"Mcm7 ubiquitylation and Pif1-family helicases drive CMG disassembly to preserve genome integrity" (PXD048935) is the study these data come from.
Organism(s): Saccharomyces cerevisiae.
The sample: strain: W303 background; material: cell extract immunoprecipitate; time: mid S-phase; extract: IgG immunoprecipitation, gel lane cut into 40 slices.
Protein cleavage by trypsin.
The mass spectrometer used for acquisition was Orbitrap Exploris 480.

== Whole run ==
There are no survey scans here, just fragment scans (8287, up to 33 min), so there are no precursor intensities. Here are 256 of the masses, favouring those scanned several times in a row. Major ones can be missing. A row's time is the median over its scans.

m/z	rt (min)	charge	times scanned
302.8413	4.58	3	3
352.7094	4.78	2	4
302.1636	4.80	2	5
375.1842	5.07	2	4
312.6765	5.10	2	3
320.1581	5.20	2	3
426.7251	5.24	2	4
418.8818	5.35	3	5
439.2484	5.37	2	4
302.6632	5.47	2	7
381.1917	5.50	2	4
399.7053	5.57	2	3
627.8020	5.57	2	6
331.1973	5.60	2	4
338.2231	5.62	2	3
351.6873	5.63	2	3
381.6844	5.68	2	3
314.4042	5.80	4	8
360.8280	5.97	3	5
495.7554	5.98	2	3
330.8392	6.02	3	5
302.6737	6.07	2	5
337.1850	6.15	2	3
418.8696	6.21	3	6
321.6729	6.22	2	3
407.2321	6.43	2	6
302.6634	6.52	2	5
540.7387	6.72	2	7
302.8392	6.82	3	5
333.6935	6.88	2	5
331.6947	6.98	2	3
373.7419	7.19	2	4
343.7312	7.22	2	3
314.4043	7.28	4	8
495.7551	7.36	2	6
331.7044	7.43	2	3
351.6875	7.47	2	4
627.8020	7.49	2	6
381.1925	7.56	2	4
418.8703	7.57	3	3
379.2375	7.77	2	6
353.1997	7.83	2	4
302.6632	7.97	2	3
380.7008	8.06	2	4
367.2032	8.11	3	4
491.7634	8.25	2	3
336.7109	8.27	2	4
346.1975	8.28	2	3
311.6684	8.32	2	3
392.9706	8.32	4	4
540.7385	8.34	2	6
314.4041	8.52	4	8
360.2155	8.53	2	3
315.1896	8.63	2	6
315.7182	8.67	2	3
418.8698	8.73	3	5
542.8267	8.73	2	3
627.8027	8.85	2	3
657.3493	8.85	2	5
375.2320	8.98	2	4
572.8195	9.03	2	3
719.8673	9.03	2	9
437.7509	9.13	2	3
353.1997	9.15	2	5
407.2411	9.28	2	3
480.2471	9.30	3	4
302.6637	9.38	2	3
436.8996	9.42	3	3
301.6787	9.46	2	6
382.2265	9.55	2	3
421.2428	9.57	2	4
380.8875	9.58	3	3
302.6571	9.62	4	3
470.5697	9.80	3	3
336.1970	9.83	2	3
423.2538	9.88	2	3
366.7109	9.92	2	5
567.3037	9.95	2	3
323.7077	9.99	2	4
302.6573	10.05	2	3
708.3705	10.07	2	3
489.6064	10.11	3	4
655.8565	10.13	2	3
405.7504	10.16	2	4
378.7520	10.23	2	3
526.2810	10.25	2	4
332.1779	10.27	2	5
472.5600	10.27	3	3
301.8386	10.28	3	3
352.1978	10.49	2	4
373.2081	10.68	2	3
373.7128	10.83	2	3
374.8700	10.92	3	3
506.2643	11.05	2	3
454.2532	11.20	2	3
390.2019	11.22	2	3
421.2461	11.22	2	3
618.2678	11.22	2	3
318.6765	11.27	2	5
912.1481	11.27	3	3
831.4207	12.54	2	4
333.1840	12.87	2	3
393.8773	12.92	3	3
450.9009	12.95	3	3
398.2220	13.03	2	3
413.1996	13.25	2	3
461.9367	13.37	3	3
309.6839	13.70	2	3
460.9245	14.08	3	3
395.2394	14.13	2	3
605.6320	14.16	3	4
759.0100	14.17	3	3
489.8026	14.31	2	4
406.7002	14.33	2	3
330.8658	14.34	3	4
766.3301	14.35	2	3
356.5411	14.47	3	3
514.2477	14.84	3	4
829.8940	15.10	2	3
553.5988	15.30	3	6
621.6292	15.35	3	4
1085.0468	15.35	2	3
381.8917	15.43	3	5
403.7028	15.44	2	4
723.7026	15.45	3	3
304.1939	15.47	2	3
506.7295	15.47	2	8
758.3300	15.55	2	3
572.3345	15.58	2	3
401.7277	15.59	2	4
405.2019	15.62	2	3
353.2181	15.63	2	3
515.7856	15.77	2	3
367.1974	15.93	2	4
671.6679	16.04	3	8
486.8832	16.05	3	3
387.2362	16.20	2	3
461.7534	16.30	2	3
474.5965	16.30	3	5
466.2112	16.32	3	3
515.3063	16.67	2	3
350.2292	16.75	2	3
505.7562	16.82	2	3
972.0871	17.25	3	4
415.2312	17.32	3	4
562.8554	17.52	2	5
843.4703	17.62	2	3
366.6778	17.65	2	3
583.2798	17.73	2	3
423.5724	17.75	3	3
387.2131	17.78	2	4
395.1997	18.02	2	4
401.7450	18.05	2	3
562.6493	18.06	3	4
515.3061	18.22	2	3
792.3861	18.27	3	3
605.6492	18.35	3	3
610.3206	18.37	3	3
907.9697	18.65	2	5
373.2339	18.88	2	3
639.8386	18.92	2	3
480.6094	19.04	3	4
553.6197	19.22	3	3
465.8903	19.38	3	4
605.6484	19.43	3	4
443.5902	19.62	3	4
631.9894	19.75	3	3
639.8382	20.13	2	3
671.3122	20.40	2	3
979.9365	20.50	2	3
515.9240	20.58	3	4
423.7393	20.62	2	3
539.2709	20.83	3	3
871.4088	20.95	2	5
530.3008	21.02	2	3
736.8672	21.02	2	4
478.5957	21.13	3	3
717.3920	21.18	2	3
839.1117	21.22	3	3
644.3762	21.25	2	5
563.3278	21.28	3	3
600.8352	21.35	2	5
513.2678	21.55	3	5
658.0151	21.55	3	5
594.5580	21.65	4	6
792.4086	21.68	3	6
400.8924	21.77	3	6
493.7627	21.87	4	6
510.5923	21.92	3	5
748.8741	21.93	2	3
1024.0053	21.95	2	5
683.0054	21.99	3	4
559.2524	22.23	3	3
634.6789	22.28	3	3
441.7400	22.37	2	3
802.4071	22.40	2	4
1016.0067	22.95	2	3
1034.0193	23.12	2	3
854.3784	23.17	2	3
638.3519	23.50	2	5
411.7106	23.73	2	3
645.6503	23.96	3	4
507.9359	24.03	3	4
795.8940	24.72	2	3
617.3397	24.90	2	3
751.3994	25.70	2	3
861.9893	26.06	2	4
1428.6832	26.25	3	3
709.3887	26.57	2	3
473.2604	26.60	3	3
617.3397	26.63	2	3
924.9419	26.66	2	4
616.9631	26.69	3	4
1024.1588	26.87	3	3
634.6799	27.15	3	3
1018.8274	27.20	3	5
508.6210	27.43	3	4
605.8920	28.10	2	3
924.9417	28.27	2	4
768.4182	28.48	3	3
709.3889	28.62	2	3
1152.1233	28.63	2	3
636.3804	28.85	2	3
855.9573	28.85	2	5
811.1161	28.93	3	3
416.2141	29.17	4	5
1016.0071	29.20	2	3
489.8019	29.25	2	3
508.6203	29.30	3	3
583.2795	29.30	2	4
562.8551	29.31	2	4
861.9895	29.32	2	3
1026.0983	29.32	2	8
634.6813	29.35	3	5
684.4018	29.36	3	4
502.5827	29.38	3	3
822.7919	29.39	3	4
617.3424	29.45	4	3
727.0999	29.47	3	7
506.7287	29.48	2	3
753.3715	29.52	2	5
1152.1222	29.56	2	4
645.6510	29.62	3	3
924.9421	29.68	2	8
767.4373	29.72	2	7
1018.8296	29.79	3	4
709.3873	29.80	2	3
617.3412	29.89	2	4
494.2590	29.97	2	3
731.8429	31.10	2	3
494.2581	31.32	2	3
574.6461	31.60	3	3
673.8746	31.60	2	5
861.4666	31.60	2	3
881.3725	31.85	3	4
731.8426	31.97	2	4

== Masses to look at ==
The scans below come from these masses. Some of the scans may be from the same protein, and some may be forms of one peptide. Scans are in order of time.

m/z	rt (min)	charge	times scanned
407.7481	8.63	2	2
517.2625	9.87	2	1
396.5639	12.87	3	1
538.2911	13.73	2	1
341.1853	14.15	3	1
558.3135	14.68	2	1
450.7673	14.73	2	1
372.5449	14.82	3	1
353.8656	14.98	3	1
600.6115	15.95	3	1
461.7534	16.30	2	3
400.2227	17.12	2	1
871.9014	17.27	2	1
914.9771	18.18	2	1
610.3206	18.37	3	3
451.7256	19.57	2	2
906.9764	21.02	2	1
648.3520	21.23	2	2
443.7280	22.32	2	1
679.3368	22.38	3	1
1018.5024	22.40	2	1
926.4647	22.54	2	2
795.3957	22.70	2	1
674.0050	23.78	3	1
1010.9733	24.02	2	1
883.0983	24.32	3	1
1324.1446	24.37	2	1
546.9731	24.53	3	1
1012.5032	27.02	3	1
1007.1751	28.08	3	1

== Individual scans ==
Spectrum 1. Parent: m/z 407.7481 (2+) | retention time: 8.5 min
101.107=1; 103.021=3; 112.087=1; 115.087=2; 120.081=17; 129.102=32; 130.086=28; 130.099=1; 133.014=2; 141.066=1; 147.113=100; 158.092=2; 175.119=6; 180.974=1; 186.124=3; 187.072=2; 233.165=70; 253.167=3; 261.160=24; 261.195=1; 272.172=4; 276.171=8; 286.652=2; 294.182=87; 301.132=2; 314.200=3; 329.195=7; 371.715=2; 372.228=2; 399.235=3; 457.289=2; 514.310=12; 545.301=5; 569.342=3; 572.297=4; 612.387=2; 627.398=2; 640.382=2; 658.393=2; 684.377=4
Candidates, best first:
* IREVAAR 90%
From: DNA replication licensing factor MCM4 (MCM4, P30665)
Peaks accounted for:
b5-H2O++: 276.171
y1: 175.119
y5: 545.301
y6-NH3: 684.377
b5: 569.342
b3: 399.235
b2-NH3: 253.167
a6: 612.387
y1-NH3: 158.092
b6: 640.382
imm R-NH3: 112.087
Likely interfering peptide: ADIGKPGR/2 at m/z 407.23, with b2 187.072, y3 329.195, y4 457.289, y5 514.310, y6 627.398

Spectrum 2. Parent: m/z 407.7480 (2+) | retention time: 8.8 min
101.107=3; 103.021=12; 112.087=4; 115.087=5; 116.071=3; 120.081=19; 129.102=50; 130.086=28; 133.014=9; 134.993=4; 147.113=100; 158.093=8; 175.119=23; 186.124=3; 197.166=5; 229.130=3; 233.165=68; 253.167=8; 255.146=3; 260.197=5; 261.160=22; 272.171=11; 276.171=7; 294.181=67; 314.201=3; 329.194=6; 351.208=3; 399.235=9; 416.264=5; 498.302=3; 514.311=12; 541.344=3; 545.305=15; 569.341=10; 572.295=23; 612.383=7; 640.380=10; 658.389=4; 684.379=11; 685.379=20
Same precursor as scan 1 and at about the same time. Recurring here: scan 1's b3, b5, b6, y1 and y5.
Candidates, best first:
* IREVAAR 99%
From: DNA replication licensing factor MCM4 (MCM4, P30665)
Peaks accounted for:
y1: 175.119
y5: 545.305
y6-NH3: 684.379
b5: 569.341
b6: 640.380
b3: 399.235
y1-NH3: 158.093
b2-NH3: 253.167
a6: 612.383
b5-H2O++: 276.171
y4: 416.264
imm R-NH3: 112.087
b4: 498.302
y6++: 351.208
y2-NH3: 229.130
a5: 541.344

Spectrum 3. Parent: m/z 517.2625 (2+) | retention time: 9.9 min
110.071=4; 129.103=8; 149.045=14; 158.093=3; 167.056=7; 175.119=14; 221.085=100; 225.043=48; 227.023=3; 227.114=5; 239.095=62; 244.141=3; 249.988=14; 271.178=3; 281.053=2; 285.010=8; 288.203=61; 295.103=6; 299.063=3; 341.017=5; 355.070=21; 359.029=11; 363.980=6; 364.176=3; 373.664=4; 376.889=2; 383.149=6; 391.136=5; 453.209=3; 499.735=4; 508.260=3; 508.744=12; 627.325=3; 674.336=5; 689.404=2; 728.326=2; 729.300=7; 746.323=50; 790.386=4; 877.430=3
Candidates, best first:
* SRYHSDLR 98%
From: DNA replication licensing factor MCM4 (MCM4, P30665)
Peaks accounted for:
y2: 288.203
b6: 746.323
y1: 175.119
b6-NH3: 729.300
b2-NH3: 227.114
y6: 790.386
imm H: 110.071
b6++: 373.664
parent-H2O++: 508.260
y2-NH3: 271.178
b2: 244.141
y5: 627.325
y1-NH3: 158.093
int. HSDL: 453.209

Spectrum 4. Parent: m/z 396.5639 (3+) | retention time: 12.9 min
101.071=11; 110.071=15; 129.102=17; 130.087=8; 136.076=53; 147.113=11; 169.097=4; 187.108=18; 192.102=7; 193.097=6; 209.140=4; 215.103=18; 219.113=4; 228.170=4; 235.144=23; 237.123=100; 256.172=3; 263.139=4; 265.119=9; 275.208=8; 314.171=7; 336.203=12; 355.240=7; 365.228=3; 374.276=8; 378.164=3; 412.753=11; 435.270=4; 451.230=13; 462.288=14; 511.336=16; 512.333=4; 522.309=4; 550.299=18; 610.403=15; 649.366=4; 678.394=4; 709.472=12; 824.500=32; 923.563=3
Candidates, best first:
* TYVDVVHVKK 99%
From: DNA replication licensing factor MCM4 (MCM4, P30665)
Peaks accounted for:
a2: 237.123
imm Y: 136.076
y7: 824.500
int. YV-CO: 235.144
int. VD: 215.103
int. VD-CO: 187.108
y1-H2O: 129.102
y4: 511.336
y5: 610.403
imm H: 110.071
y8++: 462.288
int. DVVH: 451.230
int. VVH: 336.203
y6: 709.472
y1: 147.113
y7++: 412.753
b2: 265.119
y2: 275.208
y1-NH3: 130.087
y3: 374.276
y6++: 355.240
int. VDV: 314.171
int. VVHV: 435.270
int. YV: 263.139
int. VK: 228.170
y8: 923.563
y4++: 256.172
int. HVK: 365.228
int. YVD: 378.164

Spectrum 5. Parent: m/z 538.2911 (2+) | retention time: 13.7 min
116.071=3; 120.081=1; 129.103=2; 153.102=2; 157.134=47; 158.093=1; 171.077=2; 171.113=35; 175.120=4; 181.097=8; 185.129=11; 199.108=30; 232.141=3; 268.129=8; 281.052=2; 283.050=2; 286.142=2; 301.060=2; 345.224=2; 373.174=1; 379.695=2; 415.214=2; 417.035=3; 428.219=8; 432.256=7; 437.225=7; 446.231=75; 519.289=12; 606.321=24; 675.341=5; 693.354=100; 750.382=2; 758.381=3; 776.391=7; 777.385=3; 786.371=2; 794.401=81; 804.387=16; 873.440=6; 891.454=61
Candidates, best first:
* ALPTSSSSLGR 99%
From: DNA replication licensing factor MCM4 (MCM4, P30665)
Peaks accounted for:
y7: 693.354
y8: 794.401
y9++: 446.231
y9: 891.454
a2: 157.134
int. LG: 171.113
int. PT: 199.108
y6: 606.321
y5: 519.289
b2: 185.129
int. PT-H2O: 181.097
int. PTS-H2O: 268.129
y4: 432.256
y8-H2O: 776.391
y9-H2O++: 437.225
y9-H2O: 873.440
y7-H2O: 675.341
y1: 175.120
y2: 232.141
int. PTS: 286.142
y3: 345.224
y1-NH3: 158.093
int. PTSS: 373.174

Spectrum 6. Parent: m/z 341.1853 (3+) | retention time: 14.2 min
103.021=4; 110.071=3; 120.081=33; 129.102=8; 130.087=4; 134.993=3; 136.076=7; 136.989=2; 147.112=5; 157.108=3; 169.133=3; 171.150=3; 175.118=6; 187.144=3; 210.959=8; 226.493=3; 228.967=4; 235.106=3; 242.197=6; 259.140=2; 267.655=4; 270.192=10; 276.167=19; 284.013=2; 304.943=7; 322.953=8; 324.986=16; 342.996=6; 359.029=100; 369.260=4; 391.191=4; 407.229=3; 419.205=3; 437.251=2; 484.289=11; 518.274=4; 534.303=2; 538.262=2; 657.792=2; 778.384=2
Candidates, best first:
* RIVDFDTR 99%
From: DNA replication licensing factor MCM4 (MCM4, P30665)
Peaks accounted for:
imm F: 120.081
y2: 276.167
b4: 484.289
b2: 270.192
a2: 242.197
y1: 175.118
y3: 391.191
b3: 369.260
y1-H2O: 157.108
y4: 538.262
y2-NH3: 259.140

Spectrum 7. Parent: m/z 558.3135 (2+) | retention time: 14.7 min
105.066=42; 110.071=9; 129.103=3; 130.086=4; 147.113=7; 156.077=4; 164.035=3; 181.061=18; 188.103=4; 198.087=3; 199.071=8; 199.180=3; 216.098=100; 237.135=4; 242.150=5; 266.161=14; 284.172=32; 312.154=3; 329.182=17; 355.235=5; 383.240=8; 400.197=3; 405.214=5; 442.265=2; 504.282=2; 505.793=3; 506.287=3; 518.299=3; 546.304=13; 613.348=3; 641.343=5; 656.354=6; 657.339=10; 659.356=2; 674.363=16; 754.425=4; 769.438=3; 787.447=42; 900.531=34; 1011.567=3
Candidates, best first:
* SQILQYVHK 99%
From: DNA replication licensing factor MCM4 (MCM4, P30665)
Peaks accounted for:
b2: 216.098
y6: 787.447
y7: 900.531
y2: 284.172
b3: 329.182
y5: 674.363
y2-H2O: 266.161
y4: 546.304
y5-NH3: 657.339
imm H: 110.071
y3: 383.240
b2-NH3: 199.071
y1: 147.113
int. QIL: 355.235
int. LQY: 405.214
int. QI: 242.150
y1-NH3: 130.086
a2: 188.103
int. VH: 237.135
y1-H2O: 129.103
int. ILQY: 518.299
y8-NH3++: 506.287
int. YVH: 400.197
y8-NH3: 1011.567
b3-NH3: 312.154
b2-H2O: 198.087
int. LQYV: 504.282
b4: 442.265

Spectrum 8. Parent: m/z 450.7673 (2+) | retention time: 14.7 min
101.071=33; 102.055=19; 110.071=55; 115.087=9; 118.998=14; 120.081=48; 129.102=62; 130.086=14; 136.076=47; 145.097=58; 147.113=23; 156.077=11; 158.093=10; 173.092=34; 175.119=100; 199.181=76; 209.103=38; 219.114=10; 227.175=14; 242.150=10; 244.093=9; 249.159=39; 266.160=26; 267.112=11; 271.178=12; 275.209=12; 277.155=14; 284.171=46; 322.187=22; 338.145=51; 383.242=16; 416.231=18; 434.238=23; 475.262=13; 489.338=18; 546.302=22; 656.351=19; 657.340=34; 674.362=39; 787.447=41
Compared with scan 7, the neutral mass is about 215.09 Da lighter. Recurring here: that scan's y1, y2, y3, y4, y5 and y6. Moved by the same mass: scan 7's b4 to 227.175 (b2 here).
Candidates, best first:
* ILQYVHK 99%
From: DNA replication licensing factor MCM4 (MCM4, P30665)
Peaks accounted for:
a2: 199.181
y1-H2O: 129.102
imm H: 110.071
imm Y: 136.076
y2: 284.171
y6: 787.447
y5: 674.362
y5-NH3: 657.340
imm Q: 101.071
y2-H2O: 266.160
y1: 147.113
y4: 546.302
y3: 383.242
y1-NH3: 130.086
b2: 227.175

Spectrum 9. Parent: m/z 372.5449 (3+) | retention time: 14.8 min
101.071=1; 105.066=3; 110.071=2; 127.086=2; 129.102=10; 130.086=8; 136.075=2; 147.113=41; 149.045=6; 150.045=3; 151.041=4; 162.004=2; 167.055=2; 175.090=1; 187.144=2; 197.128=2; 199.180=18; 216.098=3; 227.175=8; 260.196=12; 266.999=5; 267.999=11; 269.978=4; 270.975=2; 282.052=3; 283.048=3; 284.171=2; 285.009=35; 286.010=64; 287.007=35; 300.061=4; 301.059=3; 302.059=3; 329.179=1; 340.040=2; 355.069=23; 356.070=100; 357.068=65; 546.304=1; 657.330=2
The same neutral mass as scan 7, at another charge and at about the same time. The peaks in common include scan 7's b2, b3, y1, y2 and y4.
Candidates, best first:
* SQILQYVHK 90%
From: DNA replication licensing factor MCM4 (MCM4, P30665)
Peaks accounted for:
y1: 147.113
y1-H2O: 129.102
y1-NH3: 130.086
b2: 216.098
y2: 284.171
imm Y: 136.075
imm H: 110.071
y5-NH3: 657.330
y4: 546.304
imm Q: 101.071
b3: 329.179

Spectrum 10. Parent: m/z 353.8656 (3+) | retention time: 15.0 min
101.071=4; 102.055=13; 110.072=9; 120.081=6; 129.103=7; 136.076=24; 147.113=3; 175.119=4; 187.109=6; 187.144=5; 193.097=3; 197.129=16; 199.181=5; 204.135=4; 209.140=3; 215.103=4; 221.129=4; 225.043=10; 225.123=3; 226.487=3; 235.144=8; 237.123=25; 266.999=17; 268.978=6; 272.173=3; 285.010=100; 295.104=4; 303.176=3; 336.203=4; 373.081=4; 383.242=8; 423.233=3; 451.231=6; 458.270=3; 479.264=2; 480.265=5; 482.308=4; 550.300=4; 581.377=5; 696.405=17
Compared with scan 4, this peptide measures about 128.09 Da lighter. Recurring here: that scan's y1. Shifted by that mass: that scan's y4 to 383.242 (y3 here), y5 to 482.308 (y4 here), y6 to 581.377 (y5 here), y7 to 696.405 (y6 here).
Candidates, best first:
* TYVDVVHVK 99%
From: DNA replication licensing factor MCM4 (MCM4, P30665)
Peaks accounted for:
a2: 237.123
imm Y: 136.076
y6: 696.405
imm H: 110.072
y3: 383.242
y1-H2O: 129.103
int. DVVH: 451.231
y5: 581.377
y4: 482.308
int. VVH: 336.203
y1: 147.113

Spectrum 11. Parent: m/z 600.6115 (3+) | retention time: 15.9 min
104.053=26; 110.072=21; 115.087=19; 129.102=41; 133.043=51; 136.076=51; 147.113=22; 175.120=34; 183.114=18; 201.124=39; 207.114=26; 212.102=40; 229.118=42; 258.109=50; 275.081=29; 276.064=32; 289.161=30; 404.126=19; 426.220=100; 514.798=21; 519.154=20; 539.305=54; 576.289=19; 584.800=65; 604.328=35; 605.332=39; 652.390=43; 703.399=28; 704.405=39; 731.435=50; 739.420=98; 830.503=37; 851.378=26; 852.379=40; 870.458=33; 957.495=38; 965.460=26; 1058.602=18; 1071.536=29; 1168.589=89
Candidates, best first:
* IDC[Carbamidomethyl]NEPNSMSLIHNR 99%
From: DNA replication licensing factor MCM4 (MCM4, P30665)
Peaks accounted for:
y3: 426.220
y6: 739.420
y10: 1168.589
y10++: 584.800
y4: 539.305
imm C(cam): 133.043
y5: 652.390
b2: 229.118
int. PN: 212.102
a2: 201.124
y8: 957.495
y1: 175.120
y7: 870.458
int. DC[Carbamidomethyl]: 276.064
y2: 289.161
y9: 1071.536
int. C[Carbamidomethyl]N: 275.081
imm M: 104.053
imm H: 110.072
int. DC[Carbamidomethyl]NE: 519.154
int. C[Carbamidomethyl]NE: 404.126
y10-NH3++: 576.289

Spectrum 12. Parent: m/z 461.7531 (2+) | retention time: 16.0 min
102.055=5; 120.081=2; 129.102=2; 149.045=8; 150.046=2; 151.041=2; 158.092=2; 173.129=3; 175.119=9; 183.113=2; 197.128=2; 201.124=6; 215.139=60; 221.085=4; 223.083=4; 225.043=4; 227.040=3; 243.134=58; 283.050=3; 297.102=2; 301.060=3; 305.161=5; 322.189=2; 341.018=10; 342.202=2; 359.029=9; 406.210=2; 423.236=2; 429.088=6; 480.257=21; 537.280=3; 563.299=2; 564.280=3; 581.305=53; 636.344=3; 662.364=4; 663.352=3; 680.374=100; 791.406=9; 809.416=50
Candidates, best first:
* IEVTGTFR 99%
From: DNA replication licensing factor MCM4 (MCM4, P30665)
Peaks accounted for:
y6: 680.374
a2: 215.139
b2: 243.134
y5: 581.305
y7: 809.416
y4: 480.257
y1: 175.119
y7-H2O: 791.406
int. VT: 201.124
y2-NH3: 305.161
imm E: 102.055
y6-H2O: 662.364
y6-NH3: 663.352
y5-NH3: 564.280
int. VT-CO: 173.129
y2: 322.189
y5-H2O: 563.299
int. VT-H2O: 183.113
b3: 342.202
y3: 423.236
y1-NH3: 158.092
y3-NH3: 406.210
imm F: 120.081

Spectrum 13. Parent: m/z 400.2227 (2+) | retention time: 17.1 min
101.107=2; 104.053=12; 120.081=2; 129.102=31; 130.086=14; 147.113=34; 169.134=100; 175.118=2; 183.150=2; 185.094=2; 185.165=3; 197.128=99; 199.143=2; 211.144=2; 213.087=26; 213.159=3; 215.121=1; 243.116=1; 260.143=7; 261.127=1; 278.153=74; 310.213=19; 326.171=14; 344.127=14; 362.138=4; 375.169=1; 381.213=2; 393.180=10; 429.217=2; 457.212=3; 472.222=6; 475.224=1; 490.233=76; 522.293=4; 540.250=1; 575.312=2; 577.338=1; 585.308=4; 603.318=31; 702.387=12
Candidates, best first:
* PVIPDMK 99%
From: DNA replication licensing factor MCM4 (MCM4, P30665)
Peaks accounted for:
a2: 169.134
b2: 197.128
y4: 490.233
y2: 278.153
y1: 147.113
y5: 603.318
y1-H2O: 129.102
int. PD: 213.087
b3: 310.213
int. PDM: 344.127
y1-NH3: 130.086
int. IPD: 326.171
imm M: 104.053
y6: 702.387
y3: 393.180
y2-H2O: 260.143
y4-H2O: 472.222
b5: 522.293
y5-H2O: 585.308
int. IPDM: 457.212
int. VI: 213.159
int. VI-CO: 185.165
int. IP: 211.144
int. IP-CO: 183.150
int. PD-CO: 185.094
imm K: 101.107
y3-H2O: 375.169
y2-NH3: 261.127

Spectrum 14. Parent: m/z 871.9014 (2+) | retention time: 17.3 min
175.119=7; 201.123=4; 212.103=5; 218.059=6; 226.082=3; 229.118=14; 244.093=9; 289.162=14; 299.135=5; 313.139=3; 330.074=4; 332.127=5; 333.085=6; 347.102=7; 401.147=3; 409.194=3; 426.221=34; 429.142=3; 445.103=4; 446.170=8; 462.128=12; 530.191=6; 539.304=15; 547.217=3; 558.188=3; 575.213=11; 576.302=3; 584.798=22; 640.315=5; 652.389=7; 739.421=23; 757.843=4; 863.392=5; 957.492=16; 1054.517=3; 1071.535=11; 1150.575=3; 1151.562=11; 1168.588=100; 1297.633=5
Against scan 11, this peptide measures about 57.02 Da lighter. Recurring here: that scan's y3, y4, y5, y6, y8, y9, y10 and y10++.
Candidates, best first:
* IDCNEPNSMSLIHNR 99%
From: DNA replication licensing factor MCM4 (MCM4, P30665)
Peaks accounted for:
y10: 1168.588
y3: 426.221
y6: 739.421
y10++: 584.798
y8: 957.492
y4: 539.304
y2: 289.162
b2: 229.118
int. DCNE: 462.128
b5: 575.213
y9: 1071.535
y10-NH3: 1151.562
int. NE: 244.093
b4: 446.170
y5: 652.389
y1: 175.119
int. CNE: 347.102
int. DCN: 333.085
int. CN: 218.059
b3: 332.127
y11: 1297.633
y11-H2O++: 640.315
int. PN: 212.103
int. PNS: 299.135
parent-NH3++: 863.392
a2: 201.123
y13++: 757.843
y3-NH3: 409.194
b5-NH3: 558.188
y10-H2O: 1150.575
int. NE-H2O: 226.082
a5: 547.217
y9-NH3: 1054.517
b4-NH3: 429.142

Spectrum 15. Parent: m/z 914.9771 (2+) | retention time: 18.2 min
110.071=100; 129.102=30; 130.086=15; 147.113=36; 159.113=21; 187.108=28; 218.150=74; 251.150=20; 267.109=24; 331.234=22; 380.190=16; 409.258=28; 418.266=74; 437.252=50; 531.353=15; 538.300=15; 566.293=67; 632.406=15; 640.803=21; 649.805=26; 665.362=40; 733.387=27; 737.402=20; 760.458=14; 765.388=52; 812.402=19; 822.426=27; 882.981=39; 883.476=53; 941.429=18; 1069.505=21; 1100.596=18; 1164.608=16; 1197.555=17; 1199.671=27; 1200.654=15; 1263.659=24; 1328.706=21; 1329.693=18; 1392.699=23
Candidates, best first:
* SVLHEVM[Oxidation]EQQTISIAK 99%
From: DNA replication licensing factor MCM4 (MCM4, P30665)
Peaks accounted for:
imm H: 110.071
y4: 418.266
y2: 218.150
b5: 566.293
parent-CH4SO++ isotope: 883.476
y13++: 765.388
b4: 437.252
b6: 665.362
parent-CH4SO++: 882.981
y1: 147.113
y1-H2O: 129.102
a4: 409.258
b2: 187.108
y11-CH4SO: 1199.671
y13-CH4SO++: 733.387
b11++: 649.805
int. HE: 267.109
y11: 1263.659
y12: 1392.699
y3: 331.234
a2: 159.113
b9: 1069.505
y12-CH4SO: 1328.706
b11-H2O++: 640.803
int. LH: 251.150
b7: 812.402
y10-CH4SO: 1100.596
b8: 941.429
b10: 1197.555
y10: 1164.608
int. LHE: 380.190
y6: 632.406
a5: 538.300
y5: 531.353
y1-NH3: 130.086
y7: 760.458

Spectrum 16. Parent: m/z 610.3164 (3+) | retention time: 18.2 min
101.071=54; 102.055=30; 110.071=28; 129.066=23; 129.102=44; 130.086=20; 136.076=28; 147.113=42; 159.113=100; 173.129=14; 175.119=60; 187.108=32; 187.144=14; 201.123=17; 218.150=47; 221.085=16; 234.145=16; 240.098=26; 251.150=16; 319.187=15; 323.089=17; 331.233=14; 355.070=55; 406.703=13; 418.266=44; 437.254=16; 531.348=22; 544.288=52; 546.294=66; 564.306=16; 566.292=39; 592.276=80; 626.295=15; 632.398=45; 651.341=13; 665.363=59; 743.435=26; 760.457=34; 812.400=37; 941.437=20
The same neutral mass as scan 15, in a different charge state and at about the same time. Shared peaks include scan 15's b8, y1, y2, y3, y4, y5, y6 and y7.
Candidates, best first:
* SVLHEVM[Oxidation]EQQTISIAK 90%
From: DNA replication licensing factor MCM4 (MCM4, P30665)
Peaks accounted for:
a2: 159.113
b6: 665.363
imm Q: 101.071
y2: 218.150
y6: 632.398
y1-H2O: 129.102
y4: 418.266
y1: 147.113
b5: 566.292
b7: 812.400
y7: 760.457
b2: 187.108
imm E: 102.055
imm H: 110.071
y7-NH3: 743.435
y5: 531.348
y1-NH3: 130.086
b8: 941.437
y2-NH3: 201.123
int. LH: 251.150
b4: 437.254
y3: 331.233
b7++: 406.703

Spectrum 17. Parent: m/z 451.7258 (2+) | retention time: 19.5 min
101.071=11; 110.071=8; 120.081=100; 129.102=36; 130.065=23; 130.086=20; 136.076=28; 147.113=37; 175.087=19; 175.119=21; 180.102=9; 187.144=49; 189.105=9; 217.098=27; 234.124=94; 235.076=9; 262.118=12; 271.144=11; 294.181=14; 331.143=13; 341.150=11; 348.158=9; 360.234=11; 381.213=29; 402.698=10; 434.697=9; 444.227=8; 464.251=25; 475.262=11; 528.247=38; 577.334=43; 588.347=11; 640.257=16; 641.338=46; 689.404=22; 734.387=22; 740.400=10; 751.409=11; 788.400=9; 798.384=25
Candidates, best first:
* NFLM[Oxidation]SFK 99%
From: DNA replication licensing factor MCM4 (MCM4, P30665)
Peaks accounted for:
imm F: 120.081
a2: 234.124
y5: 641.338
y5-CH4SO: 577.334
y4: 528.247
y1: 147.113
y1-H2O: 129.102
y3: 381.213
y4-CH4SO: 464.251
y1-NH3: 130.086
y2: 294.181
b2: 262.118
int. M[Oxidation]S: 235.076
y6: 788.400
int. LM[Oxidation]S: 348.158

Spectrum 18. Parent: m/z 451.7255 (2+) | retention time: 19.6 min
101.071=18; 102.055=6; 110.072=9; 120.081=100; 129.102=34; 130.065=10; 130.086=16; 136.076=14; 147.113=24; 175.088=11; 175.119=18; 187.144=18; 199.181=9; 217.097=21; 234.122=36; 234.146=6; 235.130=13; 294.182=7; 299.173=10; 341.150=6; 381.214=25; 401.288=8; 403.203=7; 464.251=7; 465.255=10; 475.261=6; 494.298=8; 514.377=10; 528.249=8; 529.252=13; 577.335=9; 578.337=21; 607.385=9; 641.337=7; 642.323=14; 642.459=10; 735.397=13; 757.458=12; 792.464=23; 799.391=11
Same precursor as scan 17 and at about the same time. Shared peaks include that scan's y1, y2, y3, y4 and y5.
Candidates, best first:
* NFLM[Oxidation]SFK 99%
From: DNA replication licensing factor MCM4 (MCM4, P30665)
Peaks accounted for:
imm F: 120.081
a2: 234.122
y1-H2O: 129.102
y3: 381.214
y1: 147.113
y1-NH3: 130.086
y5-CH4SO: 577.335
y4: 528.249
y4-CH4SO: 464.251
y5: 641.337
y2: 294.182

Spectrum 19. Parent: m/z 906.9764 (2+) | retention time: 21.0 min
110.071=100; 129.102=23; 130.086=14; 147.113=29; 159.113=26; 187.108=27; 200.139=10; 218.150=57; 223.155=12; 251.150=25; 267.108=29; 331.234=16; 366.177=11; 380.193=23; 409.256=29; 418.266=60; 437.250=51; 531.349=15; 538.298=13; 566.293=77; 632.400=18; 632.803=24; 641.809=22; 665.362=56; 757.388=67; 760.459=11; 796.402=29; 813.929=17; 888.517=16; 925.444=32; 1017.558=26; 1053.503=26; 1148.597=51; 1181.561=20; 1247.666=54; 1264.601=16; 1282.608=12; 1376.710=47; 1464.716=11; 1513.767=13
Against scan 16, this peptide measures about 15.99 Da lighter. The peaks in common include scan 16's b6, y1, y2, y3, y4, y5, y6 and y7. Shifted by that mass: that scan's b7 to 796.402, b8 to 925.444.
Candidates, best first:
* SVLHEVMEQQTISIAK 99%
From: DNA replication licensing factor MCM4 (MCM4, P30665)
Peaks accounted for:
imm H: 110.071
b5: 566.293
y13++: 757.388
y4: 418.266
y2: 218.150
b6: 665.362
y11: 1247.666
b4: 437.250
y10: 1148.597
y12: 1376.710
b8: 925.444
y1: 147.113
a4: 409.256
int. HE: 267.108
b7: 796.402
b2: 187.108
y9: 1017.558
a2: 159.113
b9: 1053.503
int. LH: 251.150
b11-H2O++: 632.803
int. LHE: 380.193
y1-H2O: 129.102
b11++: 641.809
b10: 1181.561
y6: 632.400
y14++: 813.929
y3: 331.234
y8: 888.517
b11-H2O: 1264.601
y5: 531.349
y1-NH3: 130.086
a5: 538.298
y13: 1513.767
int. LH-CO: 223.155
b11: 1282.608
b13-H2O: 1464.716
y7: 760.459
int. HEV: 366.177
y2-H2O: 200.139

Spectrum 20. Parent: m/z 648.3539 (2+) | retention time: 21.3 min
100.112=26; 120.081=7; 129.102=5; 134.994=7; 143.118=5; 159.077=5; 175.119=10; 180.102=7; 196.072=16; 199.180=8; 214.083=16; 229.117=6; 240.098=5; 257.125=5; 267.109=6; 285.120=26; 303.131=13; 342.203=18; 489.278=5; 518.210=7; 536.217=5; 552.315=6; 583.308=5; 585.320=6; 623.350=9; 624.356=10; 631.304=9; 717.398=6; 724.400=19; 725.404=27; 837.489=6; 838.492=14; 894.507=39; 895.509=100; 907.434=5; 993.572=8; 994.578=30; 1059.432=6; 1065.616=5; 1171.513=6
Candidates, best first:
* GSSAVGLTAYITR 99%
From: DNA replication licensing factor MCM4 (MCM4, P30665)
Peaks accounted for:
y8: 894.507
b4-H2O: 285.120
y6: 724.400
b3-H2O: 214.083
b4: 303.131
y1: 175.119
y5: 623.350
y9: 993.572
y7: 837.489
y4: 552.315

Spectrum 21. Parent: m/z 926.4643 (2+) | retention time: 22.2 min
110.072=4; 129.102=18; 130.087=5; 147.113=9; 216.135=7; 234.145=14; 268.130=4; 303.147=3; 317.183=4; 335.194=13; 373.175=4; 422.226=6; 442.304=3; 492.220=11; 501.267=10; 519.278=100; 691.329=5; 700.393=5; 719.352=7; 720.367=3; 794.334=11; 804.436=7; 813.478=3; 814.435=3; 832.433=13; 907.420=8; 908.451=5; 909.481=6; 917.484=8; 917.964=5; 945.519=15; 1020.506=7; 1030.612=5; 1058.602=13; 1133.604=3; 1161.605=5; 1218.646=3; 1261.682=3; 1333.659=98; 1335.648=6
Candidates, best first:
* YRGDINILLCGDPSTSK 99%
From: DNA replication licensing factor MCM4 (MCM4, P30665)
Peaks accounted for:
y5: 519.278
b12: 1333.659
y1-H2O: 129.102
b8: 945.519
y2: 234.145
y3: 335.194
b7: 832.433
b9: 1058.602
b4: 492.220
y8: 794.334
y5-H2O: 501.267
y1: 147.113
y9: 907.420
a7: 804.436
y2-H2O: 216.135
y10: 1020.506
b6: 719.352
y4: 422.226
a9: 1030.612
y1-NH3: 130.087
b10: 1161.605
y7: 691.329
parent-NH3++: 917.964
int. PSTS: 373.175
y3-H2O: 317.183
b11: 1218.646
b2-NH3: 303.147

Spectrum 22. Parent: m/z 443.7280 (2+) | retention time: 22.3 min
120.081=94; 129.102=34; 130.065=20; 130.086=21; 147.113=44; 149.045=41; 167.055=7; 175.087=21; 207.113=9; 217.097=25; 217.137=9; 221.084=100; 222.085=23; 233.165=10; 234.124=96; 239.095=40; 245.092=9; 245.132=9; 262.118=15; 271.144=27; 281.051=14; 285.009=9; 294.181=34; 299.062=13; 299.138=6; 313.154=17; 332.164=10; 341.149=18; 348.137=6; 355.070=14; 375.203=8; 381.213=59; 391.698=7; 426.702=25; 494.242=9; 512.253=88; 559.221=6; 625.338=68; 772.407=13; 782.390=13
Compared with scan 18, this peptide measures about 16.00 Da lighter. Shared peaks include scan 18's y1, y2 and y3. Shifted by that mass: scan 18's y4 to 512.253, y5 to 625.338.
Candidates, best first:
* NFLMSFK 99%
From: DNA replication licensing factor MCM4 (MCM4, P30665)
Peaks accounted for:
a2: 234.124
imm F: 120.081
y4: 512.253
y5: 625.338
y3: 381.213
y1: 147.113
y1-H2O: 129.102
y2: 294.181
y1-NH3: 130.086
b2: 262.118
y6: 772.407
int. LMS: 332.164
b2-NH3: 245.092
int. LM: 245.132
int. LM-CO: 217.137
y4-H2O: 494.242
b3: 375.203

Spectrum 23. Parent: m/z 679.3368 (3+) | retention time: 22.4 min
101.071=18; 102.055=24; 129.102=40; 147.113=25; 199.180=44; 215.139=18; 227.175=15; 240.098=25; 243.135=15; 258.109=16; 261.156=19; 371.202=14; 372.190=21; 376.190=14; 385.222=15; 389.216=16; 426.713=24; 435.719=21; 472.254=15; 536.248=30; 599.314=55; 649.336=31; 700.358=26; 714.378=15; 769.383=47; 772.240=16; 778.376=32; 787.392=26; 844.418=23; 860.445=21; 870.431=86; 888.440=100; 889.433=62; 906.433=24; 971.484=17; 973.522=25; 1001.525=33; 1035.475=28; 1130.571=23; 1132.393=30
Candidates, best first:
* RLDVDTSTIEQELM[Oxidation]QNK 99%
From: DNA replication licensing factor MCM4 (MCM4, P30665)
Peaks accounted for:
b8: 888.440
b8-H2O: 870.431
b5: 599.314
b7-H2O: 769.383
y1-H2O: 129.102
b9: 1001.525
y6: 778.376
y5: 649.336
y4: 536.248
y8: 1035.475
b6: 700.358
b7: 787.392
int. EQ-H2O: 240.098
y1: 147.113
imm E: 102.055
y7: 906.433
b10: 1130.571
y3-NH3: 372.190
a8: 860.445
b8-H2O++: 435.719
y2: 261.156
imm Q: 101.071
int. TI: 215.139
y8-CH4SO: 971.484
int. EQ: 258.109
y3: 389.216
y6-CH4SO: 714.378
b3: 385.222
y4-CH4SO: 472.254
int. IE: 243.135
y3-H2O: 371.202

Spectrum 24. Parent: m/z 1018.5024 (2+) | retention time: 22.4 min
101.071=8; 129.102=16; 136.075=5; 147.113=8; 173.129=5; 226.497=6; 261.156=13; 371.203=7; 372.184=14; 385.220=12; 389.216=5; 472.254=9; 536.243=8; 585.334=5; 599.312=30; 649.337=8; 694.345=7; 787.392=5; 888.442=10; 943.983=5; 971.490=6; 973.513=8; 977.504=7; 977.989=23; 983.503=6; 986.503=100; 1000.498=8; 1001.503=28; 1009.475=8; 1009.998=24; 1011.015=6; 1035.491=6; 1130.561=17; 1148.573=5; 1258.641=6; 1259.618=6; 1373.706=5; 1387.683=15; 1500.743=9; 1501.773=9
The same neutral mass as scan 23, at another charge and at about the same time. Shared peaks include that scan's b8, b10, y1, y2, y3, y4, y5 and y8.
Candidates, best first:
* RLDVDTSTIEQELM[Oxidation]QNK 99%
From: DNA replication licensing factor MCM4 (MCM4, P30665)
Peaks accounted for:
parent-CH4SO++: 986.503
b5: 599.312
parent-NH3++: 1009.998
b10: 1130.561
y1-H2O: 129.102
b12: 1387.683
y3-NH3: 372.184
y2: 261.156
b3: 385.220
b8: 888.442
b13: 1500.743
y4-CH4SO: 472.254
y1: 147.113
y5: 649.337
y4: 536.243
imm Q: 101.071
y3-H2O: 371.203
b12++: 694.345
b11: 1258.641
y8: 1035.491
b9-H2O: 983.503
y3: 389.216
y5-CH4SO: 585.334
b7: 787.392
y9: 1148.573

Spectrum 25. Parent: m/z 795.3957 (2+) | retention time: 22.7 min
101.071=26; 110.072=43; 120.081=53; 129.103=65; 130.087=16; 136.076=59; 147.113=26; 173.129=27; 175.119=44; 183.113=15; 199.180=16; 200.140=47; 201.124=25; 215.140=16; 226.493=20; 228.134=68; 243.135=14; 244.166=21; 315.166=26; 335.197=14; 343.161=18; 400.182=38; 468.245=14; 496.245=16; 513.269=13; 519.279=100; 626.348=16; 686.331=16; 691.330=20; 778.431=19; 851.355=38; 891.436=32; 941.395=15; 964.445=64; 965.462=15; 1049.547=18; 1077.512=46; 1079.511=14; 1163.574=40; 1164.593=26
Compared with scan 21, the neutral mass is about 262.14 Da lighter. Shared peaks include that scan's y1, y3, y5 and y7.
Candidates, best first:
* GDINILLC[Carbamidomethyl]GDPSTSK 99%
From: DNA replication licensing factor MCM4 (MCM4, P30665)
Peaks accounted for:
y5: 519.279
y1-H2O: 129.103
y9: 964.445
y10: 1077.512
y8: 851.355
b4: 400.182
y1: 147.113
y7: 691.330
int. DIN: 343.161
y1-NH3: 130.087
b5-NH3: 496.245
b6: 626.348
y3: 335.197
b5: 513.269

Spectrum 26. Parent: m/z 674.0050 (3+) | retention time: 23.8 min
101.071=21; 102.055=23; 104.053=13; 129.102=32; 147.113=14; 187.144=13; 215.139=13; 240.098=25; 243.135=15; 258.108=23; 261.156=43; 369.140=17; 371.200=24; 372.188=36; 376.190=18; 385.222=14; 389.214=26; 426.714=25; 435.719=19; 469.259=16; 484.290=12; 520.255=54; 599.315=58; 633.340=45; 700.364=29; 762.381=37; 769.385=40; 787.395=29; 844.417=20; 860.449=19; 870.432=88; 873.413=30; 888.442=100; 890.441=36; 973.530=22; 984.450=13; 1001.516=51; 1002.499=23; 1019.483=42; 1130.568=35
Against scan 23, the neutral mass is about 16.00 Da lighter. The peaks in common include scan 23's b5, b6, b7, b8, b10, y1, y2 and y3. Shifted by that mass: that scan's y4 to 520.255, y5 to 633.340, y6 to 762.381, y7 to 890.441, y8 to 1019.483.
Candidates, best first:
* RLDVDTSTIEQELMQNK 99%
From: DNA replication licensing factor MCM4 (MCM4, P30665)
Peaks accounted for:
b8: 888.442
b8-H2O: 870.432
b5: 599.315
y4: 520.255
y5: 633.340
y2: 261.156
y8: 1019.483
b7-H2O: 769.385
y6: 762.381
y7: 890.441
y3-NH3: 372.188
b10: 1130.568
y1-H2O: 129.102
y7-NH3: 873.413
b6: 700.364
b7: 787.395
y3: 389.214
int. EQ-H2O: 240.098
imm E: 102.055
int. EQ: 258.108
imm Q: 101.071
a8: 860.449
b8-H2O++: 435.719
int. IE: 243.135
y1: 147.113
b3: 385.222
int. TI: 215.139
int. TI-CO: 187.144
imm M: 104.053
b4: 484.290

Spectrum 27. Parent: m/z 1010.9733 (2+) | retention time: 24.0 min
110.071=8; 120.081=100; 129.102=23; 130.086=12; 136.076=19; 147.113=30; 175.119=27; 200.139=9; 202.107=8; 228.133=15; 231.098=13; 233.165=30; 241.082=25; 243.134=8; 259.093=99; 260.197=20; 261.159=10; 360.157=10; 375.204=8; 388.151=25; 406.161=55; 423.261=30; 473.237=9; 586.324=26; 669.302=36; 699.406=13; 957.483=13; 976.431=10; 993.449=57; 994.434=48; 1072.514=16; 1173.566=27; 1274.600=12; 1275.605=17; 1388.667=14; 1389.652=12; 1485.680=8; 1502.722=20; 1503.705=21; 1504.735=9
Candidates, best first:
* EEFINNTTDEELYYIK 99%
From: DNA replication licensing factor MCM4 (MCM4, P30665)
Peaks accounted for:
imm F: 120.081
b2: 259.093
b3: 406.161
y1: 147.113
int. FI-CO: 233.165
y3: 423.261
y9: 1173.566
y4: 586.324
b3-H2O: 388.151
b2-H2O: 241.082
y1-H2O: 129.102
y2: 260.197
y12: 1502.722
imm Y: 136.076
y10 isotope: 1275.605
y8: 1072.514
int. IN: 228.133
y11: 1388.667
a2: 231.098
y7: 957.483
y5: 699.406
y10: 1274.600
y1-NH3: 130.086
int. FI: 261.159
int. IN-CO: 200.139
int. EL: 243.134
int. FIN: 375.204
y12-NH3: 1485.680

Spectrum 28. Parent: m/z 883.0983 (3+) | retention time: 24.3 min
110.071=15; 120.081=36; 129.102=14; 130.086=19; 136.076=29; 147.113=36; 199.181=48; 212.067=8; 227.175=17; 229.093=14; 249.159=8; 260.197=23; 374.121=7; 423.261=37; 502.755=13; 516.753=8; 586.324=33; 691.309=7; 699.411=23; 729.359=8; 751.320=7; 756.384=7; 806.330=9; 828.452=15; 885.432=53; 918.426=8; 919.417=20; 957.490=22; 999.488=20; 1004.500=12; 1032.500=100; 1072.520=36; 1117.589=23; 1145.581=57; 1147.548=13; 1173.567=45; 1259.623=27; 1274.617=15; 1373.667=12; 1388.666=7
Relative to scan 27, the neutral mass is about 626.34 Da heavier. Recurring here: that scan's y3, y4, y5, y7, y8, y9, y10 and y11. Moved by the same mass: that scan's b2 to 885.432 (b7 here), b3 to 1032.500 (b8 here).
Candidates, best first:
* ILDEREEFINNTTDEELYYIK 99%
From: DNA replication licensing factor MCM4 (MCM4, P30665)
Peaks accounted for:
b8: 1032.500
b9: 1145.581
b7: 885.432
a2: 199.181
y9: 1173.567
y3: 423.261
y8: 1072.520
y1: 147.113
imm F: 120.081
y4: 586.324
imm Y: 136.076
b10: 1259.623
y2: 260.197
y5: 699.411
a9: 1117.589
y7: 957.490
y1-NH3: 130.086
b2: 227.175
y10: 1274.617
y6: 828.452
y1-H2O: 129.102
int. NN: 229.093
b11: 1373.667
a8: 1004.500
b8++: 516.753
y11: 1388.666
int. DEE: 374.121
b6: 756.384

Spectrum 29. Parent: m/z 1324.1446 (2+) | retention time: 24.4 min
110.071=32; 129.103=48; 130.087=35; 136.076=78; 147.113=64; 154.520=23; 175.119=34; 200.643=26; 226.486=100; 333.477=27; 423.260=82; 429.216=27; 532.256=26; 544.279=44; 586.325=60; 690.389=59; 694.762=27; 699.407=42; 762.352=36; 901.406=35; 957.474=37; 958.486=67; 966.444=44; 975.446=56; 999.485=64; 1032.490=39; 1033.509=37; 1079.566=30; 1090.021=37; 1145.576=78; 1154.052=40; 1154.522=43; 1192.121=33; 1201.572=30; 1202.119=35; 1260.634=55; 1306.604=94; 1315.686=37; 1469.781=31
Same neutral mass as scan 28, in a different charge state and at about the same time. Recurring here: scan 28's b8, b9, y1, y3, y4 and y5.
Candidates, best first:
* ILDEREEFINNTTDEELYYIK 90%
From: DNA replication licensing factor MCM4 (MCM4, P30665)
Peaks accounted for:
y3: 423.260
b9: 1145.576
imm Y: 136.076
y1: 147.113
y4: 586.325
y1-H2O: 129.103
y5: 699.407
b8: 1032.490
y1-NH3: 130.087
b15-H2O++: 901.406

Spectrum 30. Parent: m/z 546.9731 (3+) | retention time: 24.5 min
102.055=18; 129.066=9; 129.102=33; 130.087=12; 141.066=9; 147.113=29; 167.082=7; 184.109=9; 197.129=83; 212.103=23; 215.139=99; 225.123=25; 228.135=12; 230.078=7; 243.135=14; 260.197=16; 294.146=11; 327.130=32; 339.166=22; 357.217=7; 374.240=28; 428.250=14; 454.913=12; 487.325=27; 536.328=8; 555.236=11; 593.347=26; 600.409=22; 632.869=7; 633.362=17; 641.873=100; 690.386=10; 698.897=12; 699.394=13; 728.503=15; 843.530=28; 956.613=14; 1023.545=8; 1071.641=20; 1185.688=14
Candidates, best first:
* ELNPNDIDKLINLK 99%
From: DNA replication licensing factor MCM4 (MCM4, P30665)
Peaks accounted for:
y11++: 641.873
a2: 215.139
y1-H2O: 129.102
int. PND: 327.130
y1: 147.113
y3: 374.240
y7: 843.530
y4: 487.325
y10++: 593.347
b2-H2O: 225.123
int. NP: 212.103
b3-H2O: 339.166
y5: 600.409
y9: 1071.641
a1: 102.055
y11-NH3++: 633.362
y2: 260.197
y6: 728.503
y11+++: 428.250
b2: 243.135
y10: 1185.688
y8: 956.613
y12++ isotope: 699.394
int. LN: 228.135
y12++: 698.897
y1-NH3: 130.087
y12-NH3++: 690.386
int. NP-CO: 184.109
y9++: 536.328
y3-NH3: 357.217
y11-H2O++: 632.869
int. ND: 230.078

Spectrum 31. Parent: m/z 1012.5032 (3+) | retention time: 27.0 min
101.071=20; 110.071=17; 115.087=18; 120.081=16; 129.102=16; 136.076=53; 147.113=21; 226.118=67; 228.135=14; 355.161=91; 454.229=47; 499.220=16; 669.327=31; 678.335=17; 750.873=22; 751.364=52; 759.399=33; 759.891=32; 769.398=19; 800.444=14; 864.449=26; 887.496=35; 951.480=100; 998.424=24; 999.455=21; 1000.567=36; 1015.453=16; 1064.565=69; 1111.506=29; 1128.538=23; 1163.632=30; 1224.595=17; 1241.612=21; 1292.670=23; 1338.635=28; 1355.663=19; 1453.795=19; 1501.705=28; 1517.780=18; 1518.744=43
Candidates, best first:
* QTEDLYHQLLNYPQEVISIM[Oxidation]DQTIK 99%
From: DNA replication licensing factor MCM4 (MCM4, P30665)
Peaks accounted for:
y8: 951.480
int. PQE: 355.161
y9: 1064.565
int. PQ: 226.118
imm Y: 136.076
y6: 751.364
int. PQEV: 454.229
b12: 1518.744
y9-CH4SO: 1000.567
y13++: 759.399
b11-H2O++: 669.327
y10: 1163.632
b9-NH3: 1111.506
b11-NH3: 1338.635
b12-NH3: 1501.705
y7: 864.449
b8-NH3: 998.424
y11: 1292.670
b9: 1128.538
y1: 147.113
b10: 1241.612
a1: 101.071
b11: 1355.663
y13-CH4SO: 1453.795
y13: 1517.780
b10-NH3: 1224.595
b11++: 678.335
imm H: 110.071
y1-H2O: 129.102
b8-H2O++: 499.220
b8: 1015.453
int. LN: 228.135

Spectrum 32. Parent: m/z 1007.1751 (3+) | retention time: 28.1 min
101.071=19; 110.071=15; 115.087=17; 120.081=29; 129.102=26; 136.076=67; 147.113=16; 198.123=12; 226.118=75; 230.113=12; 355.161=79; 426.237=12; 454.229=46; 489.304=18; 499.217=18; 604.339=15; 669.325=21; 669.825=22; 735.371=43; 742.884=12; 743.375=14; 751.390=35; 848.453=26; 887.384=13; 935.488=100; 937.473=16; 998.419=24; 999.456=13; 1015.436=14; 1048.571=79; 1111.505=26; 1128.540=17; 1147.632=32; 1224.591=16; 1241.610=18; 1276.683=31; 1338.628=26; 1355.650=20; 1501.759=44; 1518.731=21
Relative to scan 31, this peptide measures about 15.98 Da lighter. Shared peaks include that scan's b8, b9, b10, b11, b12 and y1. Shifted by that mass: that scan's y6 to 735.371, y7 to 848.453, y8 to 935.488, y9 to 1048.571, y10 to 1147.632.
Candidates, best first:
* QTEDLYHQLLNYPQEVISIMDQTIK 99%
From: DNA replication licensing factor MCM4 (MCM4, P30665)
Peaks accounted for:
y8: 935.488
y9: 1048.571
int. PQE: 355.161
int. PQ: 226.118
imm Y: 136.076
int. PQEV: 454.229
y6: 735.371
y13++: 751.390
y10: 1147.632
y11: 1276.683
b9-NH3: 1111.505
b11-NH3: 1338.628
y7: 848.453
y1-H2O: 129.102
b8-NH3: 998.419
b11-NH3++: 669.825
b12: 1518.731
b11-H2O++: 669.325
b11: 1355.650
a1: 101.071
b8-H2O++: 499.217
b10: 1241.610
y4: 489.304
b9: 1128.540
b10-NH3: 1224.591
y1: 147.113
y16-H2O++: 937.473
y5: 604.339
imm H: 110.071
b8: 1015.436
b7: 887.384
b2: 230.113
int. PQ-CO: 198.123
y13-NH3++: 742.884

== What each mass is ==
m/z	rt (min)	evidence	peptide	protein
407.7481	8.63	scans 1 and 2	IREVAAR	MCM4
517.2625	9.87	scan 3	SRYHSDLR	MCM4
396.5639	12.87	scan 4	TYVDVVHVKK	MCM4
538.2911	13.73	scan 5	ALPTSSSSLGR	MCM4
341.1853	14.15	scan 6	RIVDFDTR	MCM4
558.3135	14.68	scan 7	SQILQYVHK	MCM4
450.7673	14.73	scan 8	ILQYVHK	MCM4
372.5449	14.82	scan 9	SQILQYVHK	MCM4
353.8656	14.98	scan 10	TYVDVVHVK	MCM4
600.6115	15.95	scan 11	IDC[Carbamidomethyl]NEPNSMSLIHNR	MCM4
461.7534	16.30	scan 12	IEVTGTFR	MCM4
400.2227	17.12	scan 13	PVIPDMK	MCM4
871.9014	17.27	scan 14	IDCNEPNSMSLIHNR	MCM4
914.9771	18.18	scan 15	SVLHEVM[Oxidation]EQQTISIAK	MCM4
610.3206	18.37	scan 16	SVLHEVM[Oxidation]EQQTISIAK	MCM4
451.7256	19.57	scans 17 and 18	NFLM[Oxidation]SFK	MCM4
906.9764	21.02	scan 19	SVLHEVMEQQTISIAK	MCM4
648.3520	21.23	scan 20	GSSAVGLTAYITR	MCM4
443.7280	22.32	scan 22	NFLMSFK	MCM4
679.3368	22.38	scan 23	RLDVDTSTIEQELM[Oxidation]QNK	MCM4
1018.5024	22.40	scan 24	RLDVDTSTIEQELM[Oxidation]QNK	MCM4
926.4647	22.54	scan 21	YRGDINILLCGDPSTSK	MCM4
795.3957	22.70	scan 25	GDINILLC[Carbamidomethyl]GDPSTSK	MCM4
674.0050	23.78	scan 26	RLDVDTSTIEQELMQNK	MCM4
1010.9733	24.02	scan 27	EEFINNTTDEELYYIK	MCM4
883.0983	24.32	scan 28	ILDEREEFINNTTDEELYYIK	MCM4
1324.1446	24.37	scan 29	ILDEREEFINNTTDEELYYIK	MCM4
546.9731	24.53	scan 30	ELNPNDIDKLINLK	MCM4
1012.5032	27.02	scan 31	QTEDLYHQLLNYPQEVISIM[Oxidation]DQTIK	MCM4
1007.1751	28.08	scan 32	QTEDLYHQLLNYPQEVISIMDQTIK	MCM4

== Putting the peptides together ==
- Scans 1, 2, 3, 4, 5, 6, 7, 8, 9, 10, 11, 12, 13, 14, 15, 16, 17, 18, 19, 20, 21, 22, 23, 24, 25, 26, 27, 28, 29, 30, 31 and 32: 21 peptides of DNA replication licensing factor MCM4 (MCM4, P30665). These scans cover residues 104-111, 115-125, 148-155, 196-202, 208-228, 253-277, 316-329, 337-343, 374-388, 433-440, 459-468, 473-489, 509-515, 558-583, 595-607 and 643-658 of its 933 residues.